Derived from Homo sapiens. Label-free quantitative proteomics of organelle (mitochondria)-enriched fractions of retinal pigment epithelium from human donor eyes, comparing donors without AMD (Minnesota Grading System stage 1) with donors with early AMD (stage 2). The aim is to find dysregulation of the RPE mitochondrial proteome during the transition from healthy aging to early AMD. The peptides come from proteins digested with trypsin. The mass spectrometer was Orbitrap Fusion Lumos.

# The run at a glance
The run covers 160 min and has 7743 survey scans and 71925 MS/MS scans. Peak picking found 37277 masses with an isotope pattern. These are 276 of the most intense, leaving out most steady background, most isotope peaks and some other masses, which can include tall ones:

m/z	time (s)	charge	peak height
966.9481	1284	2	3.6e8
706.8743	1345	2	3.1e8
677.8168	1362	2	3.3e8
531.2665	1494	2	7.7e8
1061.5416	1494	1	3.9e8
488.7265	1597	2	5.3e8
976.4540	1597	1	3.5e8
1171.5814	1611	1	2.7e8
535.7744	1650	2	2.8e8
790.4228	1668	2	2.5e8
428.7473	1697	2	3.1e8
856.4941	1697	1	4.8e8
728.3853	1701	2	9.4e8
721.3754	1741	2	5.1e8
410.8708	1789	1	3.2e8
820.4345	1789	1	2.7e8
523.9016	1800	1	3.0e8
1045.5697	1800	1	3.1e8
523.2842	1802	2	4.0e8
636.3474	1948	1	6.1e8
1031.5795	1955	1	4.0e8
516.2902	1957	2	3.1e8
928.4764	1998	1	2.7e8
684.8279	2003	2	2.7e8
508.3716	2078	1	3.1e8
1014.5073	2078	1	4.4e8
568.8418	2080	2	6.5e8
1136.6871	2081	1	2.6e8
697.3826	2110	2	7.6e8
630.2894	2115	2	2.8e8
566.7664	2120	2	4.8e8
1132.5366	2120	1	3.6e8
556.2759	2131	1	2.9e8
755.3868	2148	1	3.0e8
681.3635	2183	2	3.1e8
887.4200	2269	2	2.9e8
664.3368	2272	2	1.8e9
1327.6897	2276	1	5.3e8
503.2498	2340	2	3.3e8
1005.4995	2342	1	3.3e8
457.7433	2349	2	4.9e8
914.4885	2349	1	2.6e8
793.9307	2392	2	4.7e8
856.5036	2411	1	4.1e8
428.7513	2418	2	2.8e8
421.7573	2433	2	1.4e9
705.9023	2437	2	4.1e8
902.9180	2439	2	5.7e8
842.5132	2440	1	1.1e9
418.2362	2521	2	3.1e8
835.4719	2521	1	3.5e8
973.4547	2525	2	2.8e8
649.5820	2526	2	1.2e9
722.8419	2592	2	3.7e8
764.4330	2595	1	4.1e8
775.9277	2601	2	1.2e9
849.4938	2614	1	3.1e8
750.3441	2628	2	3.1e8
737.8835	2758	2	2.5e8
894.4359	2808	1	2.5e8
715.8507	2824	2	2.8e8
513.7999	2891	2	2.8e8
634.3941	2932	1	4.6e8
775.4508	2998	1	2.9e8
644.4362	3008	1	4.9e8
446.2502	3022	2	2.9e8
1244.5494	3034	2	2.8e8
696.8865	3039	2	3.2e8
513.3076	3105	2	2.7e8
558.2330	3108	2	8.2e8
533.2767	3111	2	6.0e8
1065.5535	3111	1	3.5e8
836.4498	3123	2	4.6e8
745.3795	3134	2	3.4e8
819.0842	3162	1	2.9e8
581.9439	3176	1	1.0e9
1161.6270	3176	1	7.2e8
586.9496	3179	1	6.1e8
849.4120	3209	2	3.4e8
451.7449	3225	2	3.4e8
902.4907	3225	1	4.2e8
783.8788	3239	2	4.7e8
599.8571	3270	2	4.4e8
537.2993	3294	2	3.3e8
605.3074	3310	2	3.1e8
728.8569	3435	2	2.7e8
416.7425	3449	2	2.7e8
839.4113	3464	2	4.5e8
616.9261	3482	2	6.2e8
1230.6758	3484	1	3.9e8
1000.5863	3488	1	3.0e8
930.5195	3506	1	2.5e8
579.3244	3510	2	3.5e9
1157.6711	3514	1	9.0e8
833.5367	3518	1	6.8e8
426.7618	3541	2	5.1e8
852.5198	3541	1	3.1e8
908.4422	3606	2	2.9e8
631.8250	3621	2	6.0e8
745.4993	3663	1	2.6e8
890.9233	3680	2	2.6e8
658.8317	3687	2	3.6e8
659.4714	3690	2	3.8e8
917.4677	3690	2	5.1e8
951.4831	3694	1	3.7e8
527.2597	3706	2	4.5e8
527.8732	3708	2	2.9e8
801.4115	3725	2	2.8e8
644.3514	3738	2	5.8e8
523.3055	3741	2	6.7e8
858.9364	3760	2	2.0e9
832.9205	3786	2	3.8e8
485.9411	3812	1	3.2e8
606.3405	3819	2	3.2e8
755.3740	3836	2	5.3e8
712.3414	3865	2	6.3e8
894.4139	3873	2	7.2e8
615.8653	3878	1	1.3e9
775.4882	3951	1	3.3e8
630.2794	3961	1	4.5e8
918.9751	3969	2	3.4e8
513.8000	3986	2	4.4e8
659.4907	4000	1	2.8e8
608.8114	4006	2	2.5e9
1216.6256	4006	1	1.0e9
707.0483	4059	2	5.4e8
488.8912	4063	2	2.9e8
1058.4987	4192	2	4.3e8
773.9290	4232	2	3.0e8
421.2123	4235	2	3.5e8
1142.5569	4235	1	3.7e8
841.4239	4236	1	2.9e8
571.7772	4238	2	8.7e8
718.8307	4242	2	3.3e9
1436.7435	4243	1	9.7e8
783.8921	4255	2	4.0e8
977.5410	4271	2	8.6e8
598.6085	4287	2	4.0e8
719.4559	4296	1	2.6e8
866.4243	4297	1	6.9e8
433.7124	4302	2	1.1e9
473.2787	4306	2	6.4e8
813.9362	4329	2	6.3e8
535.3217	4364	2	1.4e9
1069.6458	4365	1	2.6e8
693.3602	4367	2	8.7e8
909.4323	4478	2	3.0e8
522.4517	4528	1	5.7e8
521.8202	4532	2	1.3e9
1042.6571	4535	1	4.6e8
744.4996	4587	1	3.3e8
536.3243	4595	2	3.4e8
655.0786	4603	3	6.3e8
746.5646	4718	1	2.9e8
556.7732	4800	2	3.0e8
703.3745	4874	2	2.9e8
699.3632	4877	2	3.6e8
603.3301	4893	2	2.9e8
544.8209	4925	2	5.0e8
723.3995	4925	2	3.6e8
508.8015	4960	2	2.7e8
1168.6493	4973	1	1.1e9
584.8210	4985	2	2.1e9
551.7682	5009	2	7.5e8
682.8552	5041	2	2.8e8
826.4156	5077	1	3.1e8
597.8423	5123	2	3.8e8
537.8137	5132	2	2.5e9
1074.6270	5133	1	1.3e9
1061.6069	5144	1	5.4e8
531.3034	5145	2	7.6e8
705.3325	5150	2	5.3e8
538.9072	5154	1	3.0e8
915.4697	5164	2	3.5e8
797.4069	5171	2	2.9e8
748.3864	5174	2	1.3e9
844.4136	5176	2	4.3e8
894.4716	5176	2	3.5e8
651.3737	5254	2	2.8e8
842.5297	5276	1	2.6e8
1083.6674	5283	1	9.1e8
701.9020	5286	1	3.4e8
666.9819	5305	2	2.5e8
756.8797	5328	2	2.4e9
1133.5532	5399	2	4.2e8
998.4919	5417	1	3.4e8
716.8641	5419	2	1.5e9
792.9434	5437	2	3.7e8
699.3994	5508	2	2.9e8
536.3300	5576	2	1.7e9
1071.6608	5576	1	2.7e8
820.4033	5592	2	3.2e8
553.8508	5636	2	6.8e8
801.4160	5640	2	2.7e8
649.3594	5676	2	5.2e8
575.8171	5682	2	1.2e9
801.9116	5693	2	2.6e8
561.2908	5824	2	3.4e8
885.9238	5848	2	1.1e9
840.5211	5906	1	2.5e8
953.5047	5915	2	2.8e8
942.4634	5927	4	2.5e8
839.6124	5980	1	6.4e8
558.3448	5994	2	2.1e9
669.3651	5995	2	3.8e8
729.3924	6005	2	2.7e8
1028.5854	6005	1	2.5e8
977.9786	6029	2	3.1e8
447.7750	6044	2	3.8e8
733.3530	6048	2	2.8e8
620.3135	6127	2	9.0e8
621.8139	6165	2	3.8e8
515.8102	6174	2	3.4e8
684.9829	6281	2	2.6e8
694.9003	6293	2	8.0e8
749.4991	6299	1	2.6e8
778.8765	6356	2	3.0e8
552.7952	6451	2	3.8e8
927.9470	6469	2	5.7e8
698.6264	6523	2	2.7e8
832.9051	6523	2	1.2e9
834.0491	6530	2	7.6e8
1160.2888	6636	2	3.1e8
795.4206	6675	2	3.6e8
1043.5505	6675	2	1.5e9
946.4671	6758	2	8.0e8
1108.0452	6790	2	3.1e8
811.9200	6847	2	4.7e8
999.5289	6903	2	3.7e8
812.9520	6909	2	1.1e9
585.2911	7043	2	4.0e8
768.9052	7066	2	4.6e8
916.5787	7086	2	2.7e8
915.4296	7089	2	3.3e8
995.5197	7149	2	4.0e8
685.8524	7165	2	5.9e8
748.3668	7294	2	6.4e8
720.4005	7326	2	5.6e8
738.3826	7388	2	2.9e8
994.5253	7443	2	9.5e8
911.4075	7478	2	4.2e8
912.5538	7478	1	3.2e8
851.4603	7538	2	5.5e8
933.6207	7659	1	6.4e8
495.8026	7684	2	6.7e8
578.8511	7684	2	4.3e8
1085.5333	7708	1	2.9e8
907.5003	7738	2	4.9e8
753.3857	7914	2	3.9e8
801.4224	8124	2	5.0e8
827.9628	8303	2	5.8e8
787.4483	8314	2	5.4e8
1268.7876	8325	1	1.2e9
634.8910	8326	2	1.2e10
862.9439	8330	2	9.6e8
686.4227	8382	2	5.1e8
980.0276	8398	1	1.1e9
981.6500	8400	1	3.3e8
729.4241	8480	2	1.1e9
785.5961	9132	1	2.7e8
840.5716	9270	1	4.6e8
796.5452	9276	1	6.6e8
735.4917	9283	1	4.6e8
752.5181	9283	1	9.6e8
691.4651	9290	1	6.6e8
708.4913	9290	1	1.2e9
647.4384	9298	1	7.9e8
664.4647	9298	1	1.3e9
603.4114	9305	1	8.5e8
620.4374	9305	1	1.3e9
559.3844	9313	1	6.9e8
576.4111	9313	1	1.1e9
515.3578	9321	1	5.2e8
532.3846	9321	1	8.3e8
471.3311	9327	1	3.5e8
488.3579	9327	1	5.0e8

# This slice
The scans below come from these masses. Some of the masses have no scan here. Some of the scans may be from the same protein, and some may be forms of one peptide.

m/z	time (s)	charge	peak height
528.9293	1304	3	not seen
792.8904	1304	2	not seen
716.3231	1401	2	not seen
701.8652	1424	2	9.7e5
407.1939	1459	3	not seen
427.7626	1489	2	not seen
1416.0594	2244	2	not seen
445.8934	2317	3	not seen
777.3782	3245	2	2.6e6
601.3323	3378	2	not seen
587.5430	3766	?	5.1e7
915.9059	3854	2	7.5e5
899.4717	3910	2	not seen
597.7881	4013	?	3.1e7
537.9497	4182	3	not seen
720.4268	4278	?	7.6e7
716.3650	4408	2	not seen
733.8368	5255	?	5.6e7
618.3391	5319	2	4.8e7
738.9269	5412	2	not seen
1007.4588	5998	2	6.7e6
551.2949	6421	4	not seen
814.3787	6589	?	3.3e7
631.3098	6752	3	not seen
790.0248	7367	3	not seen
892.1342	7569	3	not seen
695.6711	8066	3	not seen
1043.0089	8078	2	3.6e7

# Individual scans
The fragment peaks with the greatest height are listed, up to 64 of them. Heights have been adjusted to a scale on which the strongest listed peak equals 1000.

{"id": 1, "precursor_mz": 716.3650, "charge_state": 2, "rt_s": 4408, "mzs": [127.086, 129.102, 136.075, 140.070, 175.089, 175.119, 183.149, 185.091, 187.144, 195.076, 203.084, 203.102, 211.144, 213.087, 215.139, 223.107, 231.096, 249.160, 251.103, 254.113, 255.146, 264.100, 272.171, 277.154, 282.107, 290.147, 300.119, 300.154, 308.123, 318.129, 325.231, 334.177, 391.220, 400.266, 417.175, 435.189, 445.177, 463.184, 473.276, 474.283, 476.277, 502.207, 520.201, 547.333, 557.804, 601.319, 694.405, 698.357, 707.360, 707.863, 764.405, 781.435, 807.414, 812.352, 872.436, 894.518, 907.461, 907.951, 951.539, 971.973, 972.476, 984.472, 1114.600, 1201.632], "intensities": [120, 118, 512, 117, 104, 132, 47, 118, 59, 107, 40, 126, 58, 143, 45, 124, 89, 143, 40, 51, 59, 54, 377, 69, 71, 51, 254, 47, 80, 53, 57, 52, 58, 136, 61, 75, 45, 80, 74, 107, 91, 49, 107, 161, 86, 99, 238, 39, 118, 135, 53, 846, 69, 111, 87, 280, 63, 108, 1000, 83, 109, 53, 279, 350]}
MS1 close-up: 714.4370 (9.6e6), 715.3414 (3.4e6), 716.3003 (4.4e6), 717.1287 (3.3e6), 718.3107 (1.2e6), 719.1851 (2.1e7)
Peak labels: {"imm Y": 136.075, "y1": 175.119, "a2": 203.102, "b2-H2O": 213.087, "int. SY-CO": 223.107, "b2": 231.096, "int. SY": 251.103, "y2-NH3": 255.146, "y2": 272.171, "b3-H2O": 300.119, "int. SYG": 308.123, "b3": 318.129, "int. YGL": 334.177, "y6²⁺": 391.220, "y3": 400.266, "b4-H2O": 463.184, "y8²⁺": 476.277, "b5-H2O": 520.201, "y4": 547.333, "y9²⁺": 557.804, "y10²⁺": 601.319, "y5": 694.405, "p-H2O²⁺": 707.360, "p-H2O²⁺ 13C": 707.863, "y6-NH3": 764.405, "y6": 781.435, "y7": 894.518, "y8": 951.539, "y9": 1114.600, "y10": 1201.632}
Leading candidate: ETSYGLSFFKPR
Match confidence: very strong
Source protein: Sorting and assembly machinery component 50 homolog (SAMM50, Q9Y512)

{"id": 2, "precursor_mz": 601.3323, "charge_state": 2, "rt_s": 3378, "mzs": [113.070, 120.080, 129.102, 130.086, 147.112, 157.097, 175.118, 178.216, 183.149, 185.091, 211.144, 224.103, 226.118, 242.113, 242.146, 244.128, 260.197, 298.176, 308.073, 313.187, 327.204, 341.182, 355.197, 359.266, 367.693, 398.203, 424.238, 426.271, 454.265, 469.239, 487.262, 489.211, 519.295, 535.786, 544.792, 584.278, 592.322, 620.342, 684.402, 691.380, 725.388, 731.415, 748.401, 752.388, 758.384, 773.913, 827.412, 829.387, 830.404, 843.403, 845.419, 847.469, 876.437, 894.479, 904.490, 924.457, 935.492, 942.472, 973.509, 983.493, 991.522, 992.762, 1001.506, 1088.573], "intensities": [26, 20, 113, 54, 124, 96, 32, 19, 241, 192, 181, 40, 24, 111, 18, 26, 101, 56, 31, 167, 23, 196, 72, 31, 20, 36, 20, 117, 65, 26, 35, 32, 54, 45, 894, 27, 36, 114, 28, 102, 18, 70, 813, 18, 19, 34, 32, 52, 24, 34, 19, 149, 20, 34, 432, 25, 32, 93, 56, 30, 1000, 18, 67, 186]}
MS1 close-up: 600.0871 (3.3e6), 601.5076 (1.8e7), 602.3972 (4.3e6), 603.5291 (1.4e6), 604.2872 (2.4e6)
Peak labels: {"y1-H2O": 129.102, "y1-NH3": 130.086, "y1": 147.112, "int. GV": 157.097, "a2": 183.149, "int. PS": 185.091, "b2": 211.144, "int. PSG-H2O": 224.103, "int. SGV-H2O": 226.118, "int. PSG": 242.113, "int. SGV": 244.128, "y2": 260.197, "b3": 298.176, "a4": 327.204, "int. PSGV": 341.182, "b4": 355.197, "y3": 359.266, "int. PSGVG": 398.203, "y8²⁺": 424.238, "a5": 426.271, "b5": 454.265, "int. PSGVGA": 469.239, "y10-H2O²⁺": 487.262, "y4": 519.295, "y11-H2O²⁺": 535.786, "y11²⁺": 544.792, "p-H2O²⁺": 592.322, "y5": 620.342, "y6": 691.380, "y7": 748.401, "b9": 843.403, "y8": 847.469, "y9": 904.490, "b10-H2O": 924.457, "b10": 942.472, "y10-H2O": 973.509, "y10": 991.522, "y11": 1088.573}
Leading candidate: LPSGVGATC(cam)VLK
Match confidence: very strong
Source protein: ATP-binding cassette sub-family A member 2 (ABCA2, Q9BZC7)

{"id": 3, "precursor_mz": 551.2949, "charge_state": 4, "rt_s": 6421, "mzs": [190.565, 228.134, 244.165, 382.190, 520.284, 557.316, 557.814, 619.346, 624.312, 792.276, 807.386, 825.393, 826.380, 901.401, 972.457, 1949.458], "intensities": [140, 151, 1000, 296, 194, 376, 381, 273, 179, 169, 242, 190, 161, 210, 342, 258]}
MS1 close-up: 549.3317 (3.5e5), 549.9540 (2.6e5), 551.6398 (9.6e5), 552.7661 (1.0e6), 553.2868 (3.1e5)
Peak labels: {"int. VQ": 228.134, "y2": 244.165, "b3": 382.190, "y9-H2O²⁺": 557.316, "y9-NH3²⁺": 557.814, "b5": 624.312, "b7-H2O": 807.386, "b7": 825.393, "b8": 972.457}
Leading candidate: MIHLESNFVQFKEELLPK
Match confidence: strong
Source protein: Trafficking protein particle complex subunit 10 (TRAPPC10, P48553)

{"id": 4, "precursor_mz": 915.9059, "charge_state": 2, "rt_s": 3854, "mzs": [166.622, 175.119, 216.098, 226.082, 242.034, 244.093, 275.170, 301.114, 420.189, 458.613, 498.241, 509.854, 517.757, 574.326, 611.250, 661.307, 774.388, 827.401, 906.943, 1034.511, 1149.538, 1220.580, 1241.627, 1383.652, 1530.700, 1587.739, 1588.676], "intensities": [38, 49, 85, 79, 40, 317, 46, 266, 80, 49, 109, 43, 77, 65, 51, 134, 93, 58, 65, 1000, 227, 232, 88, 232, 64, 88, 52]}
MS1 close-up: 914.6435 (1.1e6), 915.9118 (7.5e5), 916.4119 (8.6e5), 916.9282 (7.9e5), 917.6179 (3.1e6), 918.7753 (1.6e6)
Peak labels: {"y1": 175.119, "a2": 216.098, "b2-H2O": 226.082, "b2": 244.093, "b3": 301.114, "y4": 498.241, "y8²⁺": 517.757, "b5": 611.250, "y5": 661.307, "y6": 774.388, "y8": 1034.511, "y9": 1149.538, "y10": 1220.580, "y11": 1383.652, "y12": 1530.700, "y13": 1587.739}
Leading candidate: NEGFYADPYLYHEGR
Match confidence: very strong
Source protein: Sickle tail protein homolog (KIAA1217, Q5T5P2)

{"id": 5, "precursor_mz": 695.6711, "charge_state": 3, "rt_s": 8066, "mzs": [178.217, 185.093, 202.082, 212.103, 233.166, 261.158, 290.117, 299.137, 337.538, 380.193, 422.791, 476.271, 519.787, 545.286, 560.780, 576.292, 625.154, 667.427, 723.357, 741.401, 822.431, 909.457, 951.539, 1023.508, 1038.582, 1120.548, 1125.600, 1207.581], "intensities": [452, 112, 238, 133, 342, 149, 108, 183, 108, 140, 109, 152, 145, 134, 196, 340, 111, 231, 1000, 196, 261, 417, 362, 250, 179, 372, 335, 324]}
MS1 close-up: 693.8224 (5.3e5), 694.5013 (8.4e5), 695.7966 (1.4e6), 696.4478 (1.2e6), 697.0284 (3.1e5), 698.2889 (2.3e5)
Peak labels: {"int. SP": 185.093, "b2": 202.082, "int. PN": 212.103, "int. SPN": 299.137, "y9²⁺": 560.780, "y4": 576.292, "y5": 723.357, "y6": 822.431, "y7": 909.457, "y8": 1023.508, "y9": 1120.548, "y10": 1207.581}
Leading candidate: SNFDSTLISPNSVFSQWR
Match confidence: strong
Source protein: 5,6-dihydroxyindole-2-carboxylic acid oxidase (TYRP1, P17643)

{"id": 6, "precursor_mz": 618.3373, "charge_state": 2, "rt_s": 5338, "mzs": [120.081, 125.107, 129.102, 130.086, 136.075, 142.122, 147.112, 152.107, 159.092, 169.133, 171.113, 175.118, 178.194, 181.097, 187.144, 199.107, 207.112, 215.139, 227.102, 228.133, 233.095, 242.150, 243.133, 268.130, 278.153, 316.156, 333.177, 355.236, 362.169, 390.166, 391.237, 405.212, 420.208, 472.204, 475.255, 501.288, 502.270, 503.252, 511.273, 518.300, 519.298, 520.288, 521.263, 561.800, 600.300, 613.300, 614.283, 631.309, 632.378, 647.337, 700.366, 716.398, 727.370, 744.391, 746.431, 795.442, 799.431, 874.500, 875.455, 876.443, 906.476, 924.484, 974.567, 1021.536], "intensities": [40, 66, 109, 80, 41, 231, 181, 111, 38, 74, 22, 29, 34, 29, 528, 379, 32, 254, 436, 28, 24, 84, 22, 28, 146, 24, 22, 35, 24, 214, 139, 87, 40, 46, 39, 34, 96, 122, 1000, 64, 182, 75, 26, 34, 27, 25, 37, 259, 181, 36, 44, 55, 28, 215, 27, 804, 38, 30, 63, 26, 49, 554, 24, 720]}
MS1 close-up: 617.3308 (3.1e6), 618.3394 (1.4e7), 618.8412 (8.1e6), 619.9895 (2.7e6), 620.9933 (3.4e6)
Peak labels: {"y1-H2O": 129.102, "y1-NH3": 130.086, "imm Y": 136.075, "y1": 147.112, "int. TP-CO": 171.113, "int. TP-H2O": 181.097, "a2": 187.144, "int. TP": 199.107, "b2": 215.139, "int. PE": 227.102, "int. LQ": 242.150, "y2": 278.153, "int. LQL": 355.236, "int. PEY": 390.166, "y3": 391.237, "int. YLQ": 405.212, "y4-H2O": 501.288, "y4-NH3": 502.270, "int. PEYL": 503.252, "y8²⁺": 511.273, "int. YLQL": 518.300, "y4": 519.298, "y9²⁺": 561.800, "int. PEYLQ": 631.309, "y5": 632.378, "int. PEYLQL": 744.391, "y6": 795.442, "y7-H2O": 906.476, "y7": 924.484, "y8": 1021.536}
Leading candidate: LTPEYLQLMK
Match confidence: very strong
Source protein: Erlin-2 (ERLIN2, O94905)

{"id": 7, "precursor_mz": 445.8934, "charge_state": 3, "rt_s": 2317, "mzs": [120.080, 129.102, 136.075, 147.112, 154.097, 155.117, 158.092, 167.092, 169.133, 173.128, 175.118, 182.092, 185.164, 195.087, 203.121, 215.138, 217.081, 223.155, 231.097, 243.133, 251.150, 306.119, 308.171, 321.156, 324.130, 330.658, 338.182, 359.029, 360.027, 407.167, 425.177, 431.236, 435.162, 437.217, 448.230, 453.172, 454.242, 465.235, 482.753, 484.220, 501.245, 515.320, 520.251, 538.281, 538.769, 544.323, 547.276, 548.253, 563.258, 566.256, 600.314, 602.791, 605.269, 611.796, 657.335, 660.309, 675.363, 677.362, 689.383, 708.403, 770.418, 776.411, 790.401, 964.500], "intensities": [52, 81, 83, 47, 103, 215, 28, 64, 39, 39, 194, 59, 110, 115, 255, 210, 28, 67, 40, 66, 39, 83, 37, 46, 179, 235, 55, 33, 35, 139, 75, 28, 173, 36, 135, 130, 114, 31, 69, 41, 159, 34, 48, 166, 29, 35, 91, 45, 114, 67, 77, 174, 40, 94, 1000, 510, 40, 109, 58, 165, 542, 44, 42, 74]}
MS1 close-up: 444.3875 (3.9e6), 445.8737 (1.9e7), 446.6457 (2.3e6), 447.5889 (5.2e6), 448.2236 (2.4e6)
Peak labels: {"imm Y": 136.075, "y1-NH3": 158.092, "int. GH-CO": 167.092, "y1": 175.118, "int. GH": 195.087, "a2": 215.138, "int. HI-CO": 223.155, "b2": 243.133, "int. HI": 251.150, "int. EGH-H2O": 306.119, "int. GHI": 308.171, "y2-NH3": 321.156, "int. EGH": 324.130, "y2": 338.182, "int. EGHI": 437.217, "int. EEGH": 453.172, "y7²⁺": 454.242, "y8²⁺": 482.753, "y3-NH3": 484.220, "y3": 501.245, "y9²⁺": 547.276, "b5": 566.256, "y4": 600.314, "y10-H2O²⁺": 602.791, "y10²⁺": 611.796, "y5": 657.335, "y6": 770.418, "y8": 964.500}
Leading candidate: IEEGHIGVYYR
Match confidence: very strong
Source protein: Erlin-2 (ERLIN2, O94905)

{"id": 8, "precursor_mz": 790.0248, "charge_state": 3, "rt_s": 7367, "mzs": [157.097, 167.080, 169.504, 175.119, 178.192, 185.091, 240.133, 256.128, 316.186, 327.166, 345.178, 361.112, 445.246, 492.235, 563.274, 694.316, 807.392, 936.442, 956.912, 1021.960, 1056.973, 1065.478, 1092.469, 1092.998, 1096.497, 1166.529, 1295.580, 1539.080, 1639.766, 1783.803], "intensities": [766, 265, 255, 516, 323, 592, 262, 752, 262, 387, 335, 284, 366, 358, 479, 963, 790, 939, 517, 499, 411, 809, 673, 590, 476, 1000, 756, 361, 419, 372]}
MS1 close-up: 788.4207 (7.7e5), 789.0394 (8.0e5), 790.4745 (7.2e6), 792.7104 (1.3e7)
Peak labels: {"a2": 157.097, "b2-H2O": 167.080, "y1": 175.119, "b2": 185.091, "int. PAA": 240.133, "b3": 256.128, "b4": 327.166, "int. SEK": 345.178, "y3": 492.235, "y4": 563.274, "y5": 694.316, "y6": 807.392, "y7": 936.442, "y17²⁺": 1056.973, "y8": 1065.478, "y9": 1166.529, "y10": 1295.580}
Leading candidate: SPAAEC(cam)LSEKETEELMAWMR
Match confidence: very strong
Source protein: Heat shock protein 75 kDa, mitochondrial (TRAP1, Q12931)

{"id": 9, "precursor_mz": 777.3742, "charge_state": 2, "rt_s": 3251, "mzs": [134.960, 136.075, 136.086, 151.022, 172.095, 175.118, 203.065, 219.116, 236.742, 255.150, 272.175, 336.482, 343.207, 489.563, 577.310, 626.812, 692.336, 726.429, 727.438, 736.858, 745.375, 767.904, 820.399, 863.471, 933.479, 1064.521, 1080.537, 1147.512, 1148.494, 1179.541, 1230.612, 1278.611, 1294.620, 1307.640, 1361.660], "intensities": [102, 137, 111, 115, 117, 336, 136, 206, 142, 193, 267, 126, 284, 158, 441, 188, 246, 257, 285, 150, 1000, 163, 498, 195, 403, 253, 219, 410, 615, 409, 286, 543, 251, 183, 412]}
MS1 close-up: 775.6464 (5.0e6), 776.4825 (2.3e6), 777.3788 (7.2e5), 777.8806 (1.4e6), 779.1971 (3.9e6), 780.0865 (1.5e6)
Peak labels: {"y1": 175.118, "y3": 343.207, "y5": 577.310, "y6": 692.336, "p-CH4SO²⁺": 745.375, "y7": 820.399, "y8": 933.479, "y9": 1064.521, "y10": 1179.541, "y11": 1278.611, "y12-CH4SO": 1361.660}
Leading candidate: KM(ox)VDMLQDSFPAR
Match confidence: very strong
Source protein: Retinaldehyde-binding protein 1 (RLBP1, P12271)

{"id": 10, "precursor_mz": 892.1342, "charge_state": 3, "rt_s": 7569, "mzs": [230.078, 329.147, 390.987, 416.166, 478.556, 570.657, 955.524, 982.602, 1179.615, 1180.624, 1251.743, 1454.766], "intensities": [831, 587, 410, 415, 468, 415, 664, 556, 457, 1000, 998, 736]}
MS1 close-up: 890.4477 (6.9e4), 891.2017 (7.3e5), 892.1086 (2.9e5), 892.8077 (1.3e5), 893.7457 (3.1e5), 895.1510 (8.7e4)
Peak labels: {"y10": 982.602, "y13": 1251.743}
Leading candidate: (pyro)-QETAQISSNPPTSVPTAPALSSVIAPK
Match confidence: weak
Source protein: TOM1-like protein 1 (TOM1L1, O75674), if the peptide is right

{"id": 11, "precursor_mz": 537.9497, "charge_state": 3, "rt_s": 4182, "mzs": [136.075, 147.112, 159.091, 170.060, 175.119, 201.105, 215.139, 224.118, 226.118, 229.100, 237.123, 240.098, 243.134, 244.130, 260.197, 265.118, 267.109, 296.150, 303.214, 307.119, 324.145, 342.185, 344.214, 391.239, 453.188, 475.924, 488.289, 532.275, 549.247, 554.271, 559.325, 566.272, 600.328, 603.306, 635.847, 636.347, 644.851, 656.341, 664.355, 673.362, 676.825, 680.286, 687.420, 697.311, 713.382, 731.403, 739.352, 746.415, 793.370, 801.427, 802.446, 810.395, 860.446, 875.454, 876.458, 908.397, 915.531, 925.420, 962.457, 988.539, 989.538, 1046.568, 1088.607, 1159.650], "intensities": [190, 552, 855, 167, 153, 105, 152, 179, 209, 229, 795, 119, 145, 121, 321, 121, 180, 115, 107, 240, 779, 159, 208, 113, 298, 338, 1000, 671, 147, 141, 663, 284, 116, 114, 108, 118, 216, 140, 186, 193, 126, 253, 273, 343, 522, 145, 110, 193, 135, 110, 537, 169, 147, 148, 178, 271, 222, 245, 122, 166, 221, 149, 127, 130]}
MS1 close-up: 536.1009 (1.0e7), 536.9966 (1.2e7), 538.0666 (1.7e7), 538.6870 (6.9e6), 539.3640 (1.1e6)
Peak labels: {"imm W": 159.091, "y1": 175.119, "y13³⁺": 475.924, "y4": 488.289, "p-NH3³⁺": 532.275, "y5": 559.325, "y13²⁺": 713.382, "y10-H2O": 1088.607}
Leading candidate: WAFTPLHEAAQKGR
Match confidence: strong
Source protein: Poly [ADP-ribose] polymerase tankyrase-1 (TNKS, O95271) (or a close relative)

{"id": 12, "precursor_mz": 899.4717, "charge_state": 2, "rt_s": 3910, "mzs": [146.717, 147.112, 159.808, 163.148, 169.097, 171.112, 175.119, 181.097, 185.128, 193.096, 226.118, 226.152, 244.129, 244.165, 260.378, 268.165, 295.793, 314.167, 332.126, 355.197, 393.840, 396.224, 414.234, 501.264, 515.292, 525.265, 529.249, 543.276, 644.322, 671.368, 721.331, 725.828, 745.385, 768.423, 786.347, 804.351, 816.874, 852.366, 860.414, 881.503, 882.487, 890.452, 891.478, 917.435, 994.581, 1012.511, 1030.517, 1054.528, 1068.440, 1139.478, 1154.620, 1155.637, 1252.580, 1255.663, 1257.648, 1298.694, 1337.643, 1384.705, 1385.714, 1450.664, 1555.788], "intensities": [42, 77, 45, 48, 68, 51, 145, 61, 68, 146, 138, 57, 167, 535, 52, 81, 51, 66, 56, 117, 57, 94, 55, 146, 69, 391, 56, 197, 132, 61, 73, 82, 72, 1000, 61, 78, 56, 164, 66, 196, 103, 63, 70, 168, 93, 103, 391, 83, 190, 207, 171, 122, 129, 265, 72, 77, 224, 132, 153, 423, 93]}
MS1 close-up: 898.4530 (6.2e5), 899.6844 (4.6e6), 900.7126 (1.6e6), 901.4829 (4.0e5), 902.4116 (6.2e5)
Peak labels: {"y1": 147.112, "int. PA": 169.097, "b2": 171.112, "y2-H2O": 226.152, "int. DK": 244.129, "y2": 244.165, "int. PAV": 268.165, "y3-H2O": 355.197, "b4-H2O": 396.224, "b4": 414.234, "y4": 501.264, "b5-H2O": 525.265, "b5": 543.276, "b6": 644.322, "y6": 671.368, "y7": 768.423, "b7-H2O": 786.347, "b7": 804.351, "y8": 881.503, "b8": 917.435, "y9": 994.581, "b9-H2O": 1012.511, "b9": 1030.517, "y10": 1154.620, "y11": 1255.663, "y12": 1384.705, "y12 13C": 1385.714}
Leading candidate: GLDKETC(cam)LIPAVQEPK
Match confidence: very strong
Source protein: Ubiquitin conjugation factor E4 A (UBE4A, Q14139)

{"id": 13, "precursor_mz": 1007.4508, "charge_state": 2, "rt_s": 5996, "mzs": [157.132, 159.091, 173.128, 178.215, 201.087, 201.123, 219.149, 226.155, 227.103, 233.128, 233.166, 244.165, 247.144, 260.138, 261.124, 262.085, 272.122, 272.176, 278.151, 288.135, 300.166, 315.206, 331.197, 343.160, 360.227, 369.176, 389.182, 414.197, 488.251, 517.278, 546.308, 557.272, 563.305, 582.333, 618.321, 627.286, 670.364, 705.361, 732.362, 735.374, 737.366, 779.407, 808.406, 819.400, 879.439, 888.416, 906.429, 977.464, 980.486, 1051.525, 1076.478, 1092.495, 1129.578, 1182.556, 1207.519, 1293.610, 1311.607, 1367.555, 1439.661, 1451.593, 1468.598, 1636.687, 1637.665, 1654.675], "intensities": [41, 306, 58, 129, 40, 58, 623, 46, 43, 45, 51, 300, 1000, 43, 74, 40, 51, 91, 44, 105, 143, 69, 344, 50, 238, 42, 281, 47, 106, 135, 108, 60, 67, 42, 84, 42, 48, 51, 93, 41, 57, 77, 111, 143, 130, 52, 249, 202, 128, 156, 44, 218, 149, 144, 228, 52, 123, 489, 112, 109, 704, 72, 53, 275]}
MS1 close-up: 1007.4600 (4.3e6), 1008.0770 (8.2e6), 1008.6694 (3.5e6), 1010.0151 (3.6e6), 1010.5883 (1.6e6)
Peak labels: {"imm W": 159.091, "a2": 219.149, "y2-H2O": 226.155, "y2": 244.165, "b2": 247.144, "int. WT-CO": 260.138, "int. TC(cam)": 262.085, "int. WT": 288.135, "y3": 331.197, "b3": 360.227, "y4": 517.278, "b4": 546.308, "y5": 618.321, "y6": 732.362, "y7": 819.400, "y8-H2O": 888.416, "y8": 906.429, "y9": 977.464, "y10": 1092.495, "y11": 1207.519, "y12": 1367.555, "y13": 1468.598, "y14-H2O": 1636.687, "y14-NH3": 1637.665, "y14": 1654.675}
Leading candidate: VFIWTC(cam)DDASSNTWSPK
Match confidence: very strong
Source protein: Protein SEC13 homolog (SEC13, P55735)

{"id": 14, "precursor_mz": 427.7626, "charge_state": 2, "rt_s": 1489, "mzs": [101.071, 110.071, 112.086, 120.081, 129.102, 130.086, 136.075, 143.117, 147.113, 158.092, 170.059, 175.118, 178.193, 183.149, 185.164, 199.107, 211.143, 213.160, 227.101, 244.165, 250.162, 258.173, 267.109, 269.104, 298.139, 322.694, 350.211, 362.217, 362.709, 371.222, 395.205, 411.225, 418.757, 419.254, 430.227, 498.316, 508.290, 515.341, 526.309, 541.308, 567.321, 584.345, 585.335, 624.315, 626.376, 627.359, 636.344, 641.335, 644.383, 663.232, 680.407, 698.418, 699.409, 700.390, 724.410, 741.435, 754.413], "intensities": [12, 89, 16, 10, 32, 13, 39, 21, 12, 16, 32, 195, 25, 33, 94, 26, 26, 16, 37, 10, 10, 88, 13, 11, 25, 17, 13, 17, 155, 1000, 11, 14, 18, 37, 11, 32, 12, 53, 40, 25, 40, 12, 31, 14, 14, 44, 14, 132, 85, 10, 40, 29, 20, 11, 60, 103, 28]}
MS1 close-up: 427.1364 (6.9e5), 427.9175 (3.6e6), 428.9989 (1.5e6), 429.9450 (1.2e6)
Peak labels: {"imm R-NH3": 112.086, "y1-NH3": 158.092, "y1": 175.118, "a2": 183.149, "int. PE-CO": 199.107, "b2": 211.143, "int. PE": 227.101, "y4²⁺": 258.173, "int. PEA": 298.139, "y5²⁺": 322.694, "y6-H2O²⁺": 362.217, "y6-NH3²⁺": 362.709, "y6²⁺": 371.222, "b4": 411.225, "p-H2O²⁺": 418.757, "p-NH3²⁺": 419.254, "y4-NH3": 498.316, "y4": 515.341, "int. PEAIR": 567.321, "y5-H2O": 626.376, "y5-NH3": 627.359, "y5": 644.383, "b6": 680.407, "y6-NH3": 724.410, "y6": 741.435}
Leading candidate: IPEAIRR
Match confidence: moderate
Lower-ranked matches: IPEALRR - very weak
Mass alone cannot separate the I and L versions.
Source protein: Erlin-2 (ERLIN2, O94905) (or a close relative)

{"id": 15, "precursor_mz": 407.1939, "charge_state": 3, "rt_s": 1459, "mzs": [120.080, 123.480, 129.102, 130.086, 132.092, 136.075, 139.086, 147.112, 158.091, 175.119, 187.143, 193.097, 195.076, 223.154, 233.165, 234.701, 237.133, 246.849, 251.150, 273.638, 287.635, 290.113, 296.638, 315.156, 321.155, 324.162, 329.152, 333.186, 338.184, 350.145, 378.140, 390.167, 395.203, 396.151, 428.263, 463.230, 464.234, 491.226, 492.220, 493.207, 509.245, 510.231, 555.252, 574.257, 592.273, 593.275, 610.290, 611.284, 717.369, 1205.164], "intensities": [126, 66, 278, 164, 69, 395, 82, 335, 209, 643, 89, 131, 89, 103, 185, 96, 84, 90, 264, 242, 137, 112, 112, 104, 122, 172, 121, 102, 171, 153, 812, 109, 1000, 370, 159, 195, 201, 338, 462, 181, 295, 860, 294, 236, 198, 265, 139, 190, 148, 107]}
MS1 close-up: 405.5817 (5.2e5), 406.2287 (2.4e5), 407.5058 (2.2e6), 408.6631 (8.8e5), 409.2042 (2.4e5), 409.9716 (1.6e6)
Peak labels: {"imm Y": 136.075, "y1-NH3": 158.091, "y1": 175.119, "int. HL-CO": 223.154, "int. HL": 251.150, "b5-H2O²⁺": 296.638, "y2-NH3": 321.155, "y2": 338.184, "b3-H2O": 378.140, "y3": 395.203, "b3": 396.151, "b4-H2O": 491.226, "y4-NH3": 492.220, "b4": 509.245, "b5-H2O": 592.273, "y5-NH3": 593.275, "b5": 610.290}
Leading candidate: EEHLTTNGYR
Match confidence: very strong
Source protein: Sortilin (SORT1, Q99523)

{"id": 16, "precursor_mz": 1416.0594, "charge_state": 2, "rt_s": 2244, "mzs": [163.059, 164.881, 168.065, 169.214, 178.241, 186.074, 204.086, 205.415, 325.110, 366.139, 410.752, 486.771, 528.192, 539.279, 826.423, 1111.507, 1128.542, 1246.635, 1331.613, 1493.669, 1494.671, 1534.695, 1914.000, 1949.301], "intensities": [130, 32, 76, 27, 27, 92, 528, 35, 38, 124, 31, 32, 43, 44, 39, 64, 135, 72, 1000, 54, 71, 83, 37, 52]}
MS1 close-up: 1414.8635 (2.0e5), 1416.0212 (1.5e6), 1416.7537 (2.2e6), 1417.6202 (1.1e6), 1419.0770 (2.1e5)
Peak labels: {"HexNAc-2H2O oxonium": 168.065, "HexNAc-H2O oxonium": 186.074, "HexNAc oxonium": 204.086, "HexHexNAc oxonium": 366.139, "Hex2HexNAc oxonium": 528.192, "y5": 539.279, "y8": 826.423, "Y0": 1128.542, "Y1": 1331.613, "Y2": 1534.695}
Leading candidate: GN(HexNAc2Hex8)MSSLGFTSK
Match confidence: strong
Source protein: ATP-binding cassette sub-family A member 2 (ABCA2, Q9BZC7)

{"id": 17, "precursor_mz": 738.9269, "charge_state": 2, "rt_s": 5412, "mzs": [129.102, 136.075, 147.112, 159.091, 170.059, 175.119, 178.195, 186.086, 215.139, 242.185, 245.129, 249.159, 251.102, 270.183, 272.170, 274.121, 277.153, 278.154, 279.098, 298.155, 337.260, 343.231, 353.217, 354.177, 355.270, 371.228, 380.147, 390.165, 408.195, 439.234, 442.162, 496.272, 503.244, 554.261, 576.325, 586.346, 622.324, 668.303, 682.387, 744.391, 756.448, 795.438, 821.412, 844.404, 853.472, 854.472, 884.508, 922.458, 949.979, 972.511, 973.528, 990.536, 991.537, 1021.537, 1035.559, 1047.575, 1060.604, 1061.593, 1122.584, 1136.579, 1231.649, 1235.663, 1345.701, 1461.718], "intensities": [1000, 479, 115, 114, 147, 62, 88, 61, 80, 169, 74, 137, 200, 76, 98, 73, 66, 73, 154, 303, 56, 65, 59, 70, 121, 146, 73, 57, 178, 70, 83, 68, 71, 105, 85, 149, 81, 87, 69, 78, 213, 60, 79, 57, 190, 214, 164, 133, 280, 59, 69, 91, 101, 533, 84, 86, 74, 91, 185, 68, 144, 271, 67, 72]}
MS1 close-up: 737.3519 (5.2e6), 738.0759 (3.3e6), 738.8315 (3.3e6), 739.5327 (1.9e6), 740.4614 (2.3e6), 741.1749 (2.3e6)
Relative to scan 6, the neutral mass is about 241.18 Da heavier. Recurring here: that scan's y1, y2, y6 and y8. Shifted by that mass, divided by the ion's charge: that scan's y9²⁺ to 682.387 (y11²⁺ here).
Peak labels: {"y1-H2O": 129.102, "imm Y": 136.075, "y1": 147.112, "b2": 242.185, "y2": 278.154, "b3-H2O": 337.260, "int. KLT": 343.231, "b3": 355.270, "int. PEY": 390.165, "y11²⁺": 682.387, "int. PEYLQL": 744.391, "y6": 795.438, "y8": 1021.537, "y9": 1122.584, "y10": 1235.663}
Leading candidate: LKLTPEYLQLMK
Match confidence: very strong
Source protein: Erlin-2 (ERLIN2, O94905)
Looks chimeric with: WKPPMIDNPSYQGIWKPR, charge 3, m/z 738.38; its peaks: y1 175.119, y2 272.170, y4 586.346, y6 756.448, y7 884.508, y8 1047.575, y10 1231.649, y11 1345.701

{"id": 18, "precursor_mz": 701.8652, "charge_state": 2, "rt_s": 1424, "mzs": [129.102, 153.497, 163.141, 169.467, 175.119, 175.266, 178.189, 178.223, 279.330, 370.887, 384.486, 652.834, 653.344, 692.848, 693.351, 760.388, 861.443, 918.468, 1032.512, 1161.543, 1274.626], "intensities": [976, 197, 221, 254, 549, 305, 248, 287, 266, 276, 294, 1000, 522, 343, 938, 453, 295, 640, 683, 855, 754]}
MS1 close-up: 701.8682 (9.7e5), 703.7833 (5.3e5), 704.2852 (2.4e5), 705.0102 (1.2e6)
Peak labels: {"y1": 175.119, "p-NH3²⁺": 693.351, "y6": 760.388, "y7": 861.443, "y8": 918.468, "y9": 1032.512, "y10": 1161.543, "y11": 1274.626}
Leading candidate: KLENGTITQNER
Match confidence: very strong
Source protein: Inositol 1,4,5-trisphosphate-gated calcium channel ITPR2 (ITPR2, Q14571)

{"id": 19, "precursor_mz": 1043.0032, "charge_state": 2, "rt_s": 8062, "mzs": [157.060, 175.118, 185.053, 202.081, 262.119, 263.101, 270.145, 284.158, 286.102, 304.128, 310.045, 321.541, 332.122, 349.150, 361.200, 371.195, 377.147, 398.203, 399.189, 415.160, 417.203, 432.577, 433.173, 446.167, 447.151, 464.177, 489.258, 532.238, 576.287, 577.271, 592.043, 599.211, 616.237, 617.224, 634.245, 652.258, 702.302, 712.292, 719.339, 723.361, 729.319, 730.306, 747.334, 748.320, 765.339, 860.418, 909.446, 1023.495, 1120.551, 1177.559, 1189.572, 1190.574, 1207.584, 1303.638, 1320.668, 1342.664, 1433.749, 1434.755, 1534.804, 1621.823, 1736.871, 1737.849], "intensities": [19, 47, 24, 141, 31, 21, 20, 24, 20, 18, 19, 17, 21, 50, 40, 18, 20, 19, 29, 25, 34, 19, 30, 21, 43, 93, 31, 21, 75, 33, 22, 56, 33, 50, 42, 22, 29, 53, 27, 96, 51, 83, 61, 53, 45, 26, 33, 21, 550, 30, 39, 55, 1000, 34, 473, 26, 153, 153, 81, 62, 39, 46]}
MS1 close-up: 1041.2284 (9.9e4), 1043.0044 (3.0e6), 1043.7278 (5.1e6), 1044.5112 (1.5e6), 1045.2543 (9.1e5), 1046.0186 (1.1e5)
The same neutral mass as scan 5, at another charge and at about the same time. Recurring here: scan 5's b2, y4, y5, y7, y8, y9 and y10.
Peak labels: {"y1": 175.118, "b2-NH3": 185.053, "b2": 202.081, "int. NF": 262.119, "int. FD": 263.101, "b3-NH3": 332.122, "b3": 349.150, "y2": 361.200, "int. NFD": 377.147, "int. PNSV": 398.203, "b4-H2O": 446.167, "b4-NH3": 447.151, "b4": 464.177, "y3": 489.258, "y4": 576.287, "b6-H2O": 634.245, "b6": 652.258, "y5": 723.361, "b7-H2O": 747.334, "b7-NH3": 748.320, "b7": 765.339, "b8-H2O": 860.418, "y7": 909.446, "y8": 1023.495, "y9": 1120.551, "y10-H2O": 1189.572, "y10-H2O 13C": 1190.574, "y10": 1207.584, "y11-NH3": 1303.638, "y11": 1320.668, "y12": 1433.749, "y12 13C": 1434.755, "y13": 1534.804, "y14": 1621.823, "y15": 1736.871}
Leading candidate: SNFDSTLISPNSVFSQWR
Match confidence: very strong
Source protein: 5,6-dihydroxyindole-2-carboxylic acid oxidase (TYRP1, P17643)

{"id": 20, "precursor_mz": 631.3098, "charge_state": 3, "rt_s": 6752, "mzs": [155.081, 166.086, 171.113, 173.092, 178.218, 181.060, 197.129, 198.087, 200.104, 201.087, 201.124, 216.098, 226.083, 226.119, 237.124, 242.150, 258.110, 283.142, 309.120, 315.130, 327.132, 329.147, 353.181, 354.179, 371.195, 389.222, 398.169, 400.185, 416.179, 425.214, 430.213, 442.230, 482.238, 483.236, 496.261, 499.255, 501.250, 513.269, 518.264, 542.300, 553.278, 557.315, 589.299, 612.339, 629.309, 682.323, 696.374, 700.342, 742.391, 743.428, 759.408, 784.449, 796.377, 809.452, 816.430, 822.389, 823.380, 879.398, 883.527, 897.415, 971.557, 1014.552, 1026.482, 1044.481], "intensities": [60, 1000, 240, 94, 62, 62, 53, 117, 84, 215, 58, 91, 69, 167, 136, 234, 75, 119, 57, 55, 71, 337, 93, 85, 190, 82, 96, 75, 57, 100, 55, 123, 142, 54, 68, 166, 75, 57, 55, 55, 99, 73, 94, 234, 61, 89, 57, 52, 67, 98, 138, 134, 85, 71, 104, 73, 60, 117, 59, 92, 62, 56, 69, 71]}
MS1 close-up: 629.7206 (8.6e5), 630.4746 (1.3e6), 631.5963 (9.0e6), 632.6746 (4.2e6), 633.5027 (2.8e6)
Peak labels: {"y1": 166.086, "b2": 171.113, "y2": 237.124, "b3": 242.150, "int. GPQ": 283.142, "int. AEN": 315.130, "int. AEQ": 329.147, "b4-H2O": 353.181, "int. GPQA": 354.179, "b4": 371.195, "int. QLF": 389.222, "int. AQAE": 400.185, "int. AENT": 416.179, "int. PQAQ": 425.214, "int. FGPQ": 430.213, "int. AEQL": 442.230, "b5": 499.255, "int. EQLF": 518.264, "b6": 612.339, "b7": 759.408, "b8": 816.430}
Leading candidate: AVAEQLFGPQAQAENTAF
Match confidence: very strong
Source protein: Retinaldehyde-binding protein 1 (RLBP1, P12271)

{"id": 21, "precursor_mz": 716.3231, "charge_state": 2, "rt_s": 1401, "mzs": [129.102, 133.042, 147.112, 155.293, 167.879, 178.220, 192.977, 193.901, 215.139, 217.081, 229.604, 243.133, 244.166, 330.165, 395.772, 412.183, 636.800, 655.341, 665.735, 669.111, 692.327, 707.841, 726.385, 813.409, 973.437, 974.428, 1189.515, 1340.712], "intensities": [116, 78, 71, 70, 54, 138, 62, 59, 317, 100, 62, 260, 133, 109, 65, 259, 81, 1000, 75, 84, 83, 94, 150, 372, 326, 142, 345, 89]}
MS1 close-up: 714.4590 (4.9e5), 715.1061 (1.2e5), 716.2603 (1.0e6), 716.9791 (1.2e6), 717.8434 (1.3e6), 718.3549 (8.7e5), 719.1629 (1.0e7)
Peak labels: {"y1-H2O": 129.102, "imm C(cam)": 133.042, "y1": 147.112, "a2": 215.139, "int. ES": 217.081, "b2": 243.133, "y2": 244.166, "b3": 330.165, "int. PGEQ": 412.183, "y6": 655.341, "y7": 726.385, "y8": 813.409, "y9": 973.437, "y11": 1189.515}
Leading candidate: LESEC(cam)SAPGEQPK
Match confidence: very strong
Source protein: Sodium-driven chloride bicarbonate exchanger (SLC4A10, Q6U841) (or a close relative)

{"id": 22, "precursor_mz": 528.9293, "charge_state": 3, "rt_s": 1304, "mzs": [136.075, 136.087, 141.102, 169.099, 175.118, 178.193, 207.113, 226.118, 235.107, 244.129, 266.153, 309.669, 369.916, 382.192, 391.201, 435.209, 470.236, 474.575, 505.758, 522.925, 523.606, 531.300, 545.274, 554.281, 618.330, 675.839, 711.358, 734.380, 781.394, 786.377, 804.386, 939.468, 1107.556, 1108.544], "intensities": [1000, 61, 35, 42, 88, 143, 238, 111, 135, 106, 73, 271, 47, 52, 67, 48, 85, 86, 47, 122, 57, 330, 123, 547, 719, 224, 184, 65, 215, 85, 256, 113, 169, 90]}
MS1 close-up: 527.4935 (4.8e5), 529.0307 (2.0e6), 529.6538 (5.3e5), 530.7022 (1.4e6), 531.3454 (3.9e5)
Peak labels: {"imm Y": 136.075, "y1": 175.118, "a2": 207.113, "int. PAG": 226.118, "b2": 235.107, "int. DK": 244.129, "y5²⁺": 266.153, "y6²⁺": 309.669, "y7-H2O²⁺": 382.192, "y7²⁺": 391.201, "y9²⁺": 470.236, "y14³⁺": 474.575, "y10²⁺": 505.758, "p-H2O³⁺": 522.925, "y5": 531.300, "y11-H2O²⁺": 545.274, "y11²⁺": 554.281, "y6": 618.330, "y13²⁺": 675.839, "y14²⁺": 711.358, "y7": 781.394, "b8-H2O": 786.377, "b8": 804.386, "y9": 939.468, "y11": 1107.556}
Leading candidate: YADKPAGTYSGGNKR
Match confidence: very strong
Source protein: ATP-binding cassette sub-family A member 2 (ABCA2, Q9BZC7)

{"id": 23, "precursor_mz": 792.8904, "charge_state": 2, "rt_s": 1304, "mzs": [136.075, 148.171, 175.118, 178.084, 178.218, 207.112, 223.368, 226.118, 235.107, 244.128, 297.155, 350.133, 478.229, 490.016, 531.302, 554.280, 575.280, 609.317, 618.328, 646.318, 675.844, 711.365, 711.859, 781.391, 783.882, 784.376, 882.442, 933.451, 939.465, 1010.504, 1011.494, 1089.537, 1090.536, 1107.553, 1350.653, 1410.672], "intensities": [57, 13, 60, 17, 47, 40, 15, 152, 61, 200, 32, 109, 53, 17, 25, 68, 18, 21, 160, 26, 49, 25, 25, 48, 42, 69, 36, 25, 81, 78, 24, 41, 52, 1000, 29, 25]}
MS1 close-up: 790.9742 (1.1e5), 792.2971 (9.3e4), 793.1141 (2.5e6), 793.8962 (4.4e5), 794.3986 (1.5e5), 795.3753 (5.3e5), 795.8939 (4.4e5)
Same neutral mass as scan 22, at another charge and at about the same time. Shared peaks include that scan's y5, y6, y7, y9, y11, y11²⁺, y13²⁺ and y14²⁺.
Peak labels: {"imm Y": 136.075, "y1": 175.118, "a2": 207.112, "int. PAG": 226.118, "b2": 235.107, "int. DK": 244.128, "b3": 350.133, "b4": 478.229, "y5": 531.302, "y11²⁺": 554.280, "b5": 575.280, "y12-H2O²⁺": 609.317, "y6": 618.328, "b6": 646.318, "y13²⁺": 675.844, "y14²⁺": 711.365, "y7": 781.391, "p-H2O²⁺": 783.882, "p-NH3²⁺": 784.376, "y8": 882.442, "y9": 939.465, "y10": 1010.504, "y11-H2O": 1089.537, "y11-NH3": 1090.536, "y11": 1107.553, "y13": 1350.653, "b14": 1410.672}
Leading candidate: YADKPAGTYSGGNKR
Match confidence: very strong
Source protein: ATP-binding cassette sub-family A member 2 (ABCA2, Q9BZC7)

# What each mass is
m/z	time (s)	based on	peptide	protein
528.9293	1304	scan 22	YADKPAGTYSGGNKR	ABCA2
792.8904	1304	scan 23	YADKPAGTYSGGNKR	ABCA2
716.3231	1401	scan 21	LESEC(cam)SAPGEQPK	SLC4A10 (or a close relative)
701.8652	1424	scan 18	KLENGTITQNER	ITPR2
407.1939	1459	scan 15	EEHLTTNGYR	SORT1
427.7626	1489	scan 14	IPEAIRR (I or L uncertain)	ERLIN2 (or a close relative)
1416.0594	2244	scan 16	GN(HexNAc2Hex8)MSSLGFTSK	ABCA2
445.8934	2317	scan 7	IEEGHIGVYYR	ERLIN2
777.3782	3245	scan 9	KM(ox)VDMLQDSFPAR	RLBP1
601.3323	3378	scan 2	LPSGVGATC(cam)VLK	ABCA2
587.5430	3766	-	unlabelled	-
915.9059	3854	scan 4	NEGFYADPYLYHEGR	KIAA1217
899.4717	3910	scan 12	GLDKETC(cam)LIPAVQEPK	UBE4A
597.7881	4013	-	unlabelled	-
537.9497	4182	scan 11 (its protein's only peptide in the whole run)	WAFTPLHEAAQKGR	TNKS (or a close relative) (rests on one peptide)
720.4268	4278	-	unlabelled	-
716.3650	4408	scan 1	ETSYGLSFFKPR	SAMM50
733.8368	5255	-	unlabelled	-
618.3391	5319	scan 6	LTPEYLQLMK	ERLIN2
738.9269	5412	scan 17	LKLTPEYLQLMK	ERLIN2
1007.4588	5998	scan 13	VFIWTC(cam)DDASSNTWSPK	SEC13
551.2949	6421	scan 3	MIHLESNFVQFKEELLPK	TRAPPC10
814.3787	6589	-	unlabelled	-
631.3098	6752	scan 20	AVAEQLFGPQAQAENTAF	RLBP1
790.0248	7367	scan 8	SPAAEC(cam)LSEKETEELMAWMR	TRAP1
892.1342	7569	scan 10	(pyro)-QETAQISSNPPTSVPTAPALSSVIAPK (uncertain)	TOM1L1, if the peptide is right
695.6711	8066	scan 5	SNFDSTLISPNSVFSQWR	TYRP1
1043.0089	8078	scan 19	SNFDSTLISPNSVFSQWR	TYRP1

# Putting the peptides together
- Scans 2, 16, 22 and 23: 3 peptides of ATP-binding cassette sub-family A member 2 (ABCA2, Q9BZC7). These scans cover residues 431-441, 1534-1545 and 2178-2192 of its 2435 residues.
- Scans 6, 7, 14 and 17: 4 peptides of Erlin-2 (ERLIN2, O94905). These scans cover residues 26-36, 175-181 and 274-285 of its 339 residues. 1 of the peptides could also come from a close relative.
- Scans 9 and 20: 2 peptides of Retinaldehyde-binding protein 1 (RLBP1, P12271). These scans cover residues 222-234 and 300-317 of its 317 residues.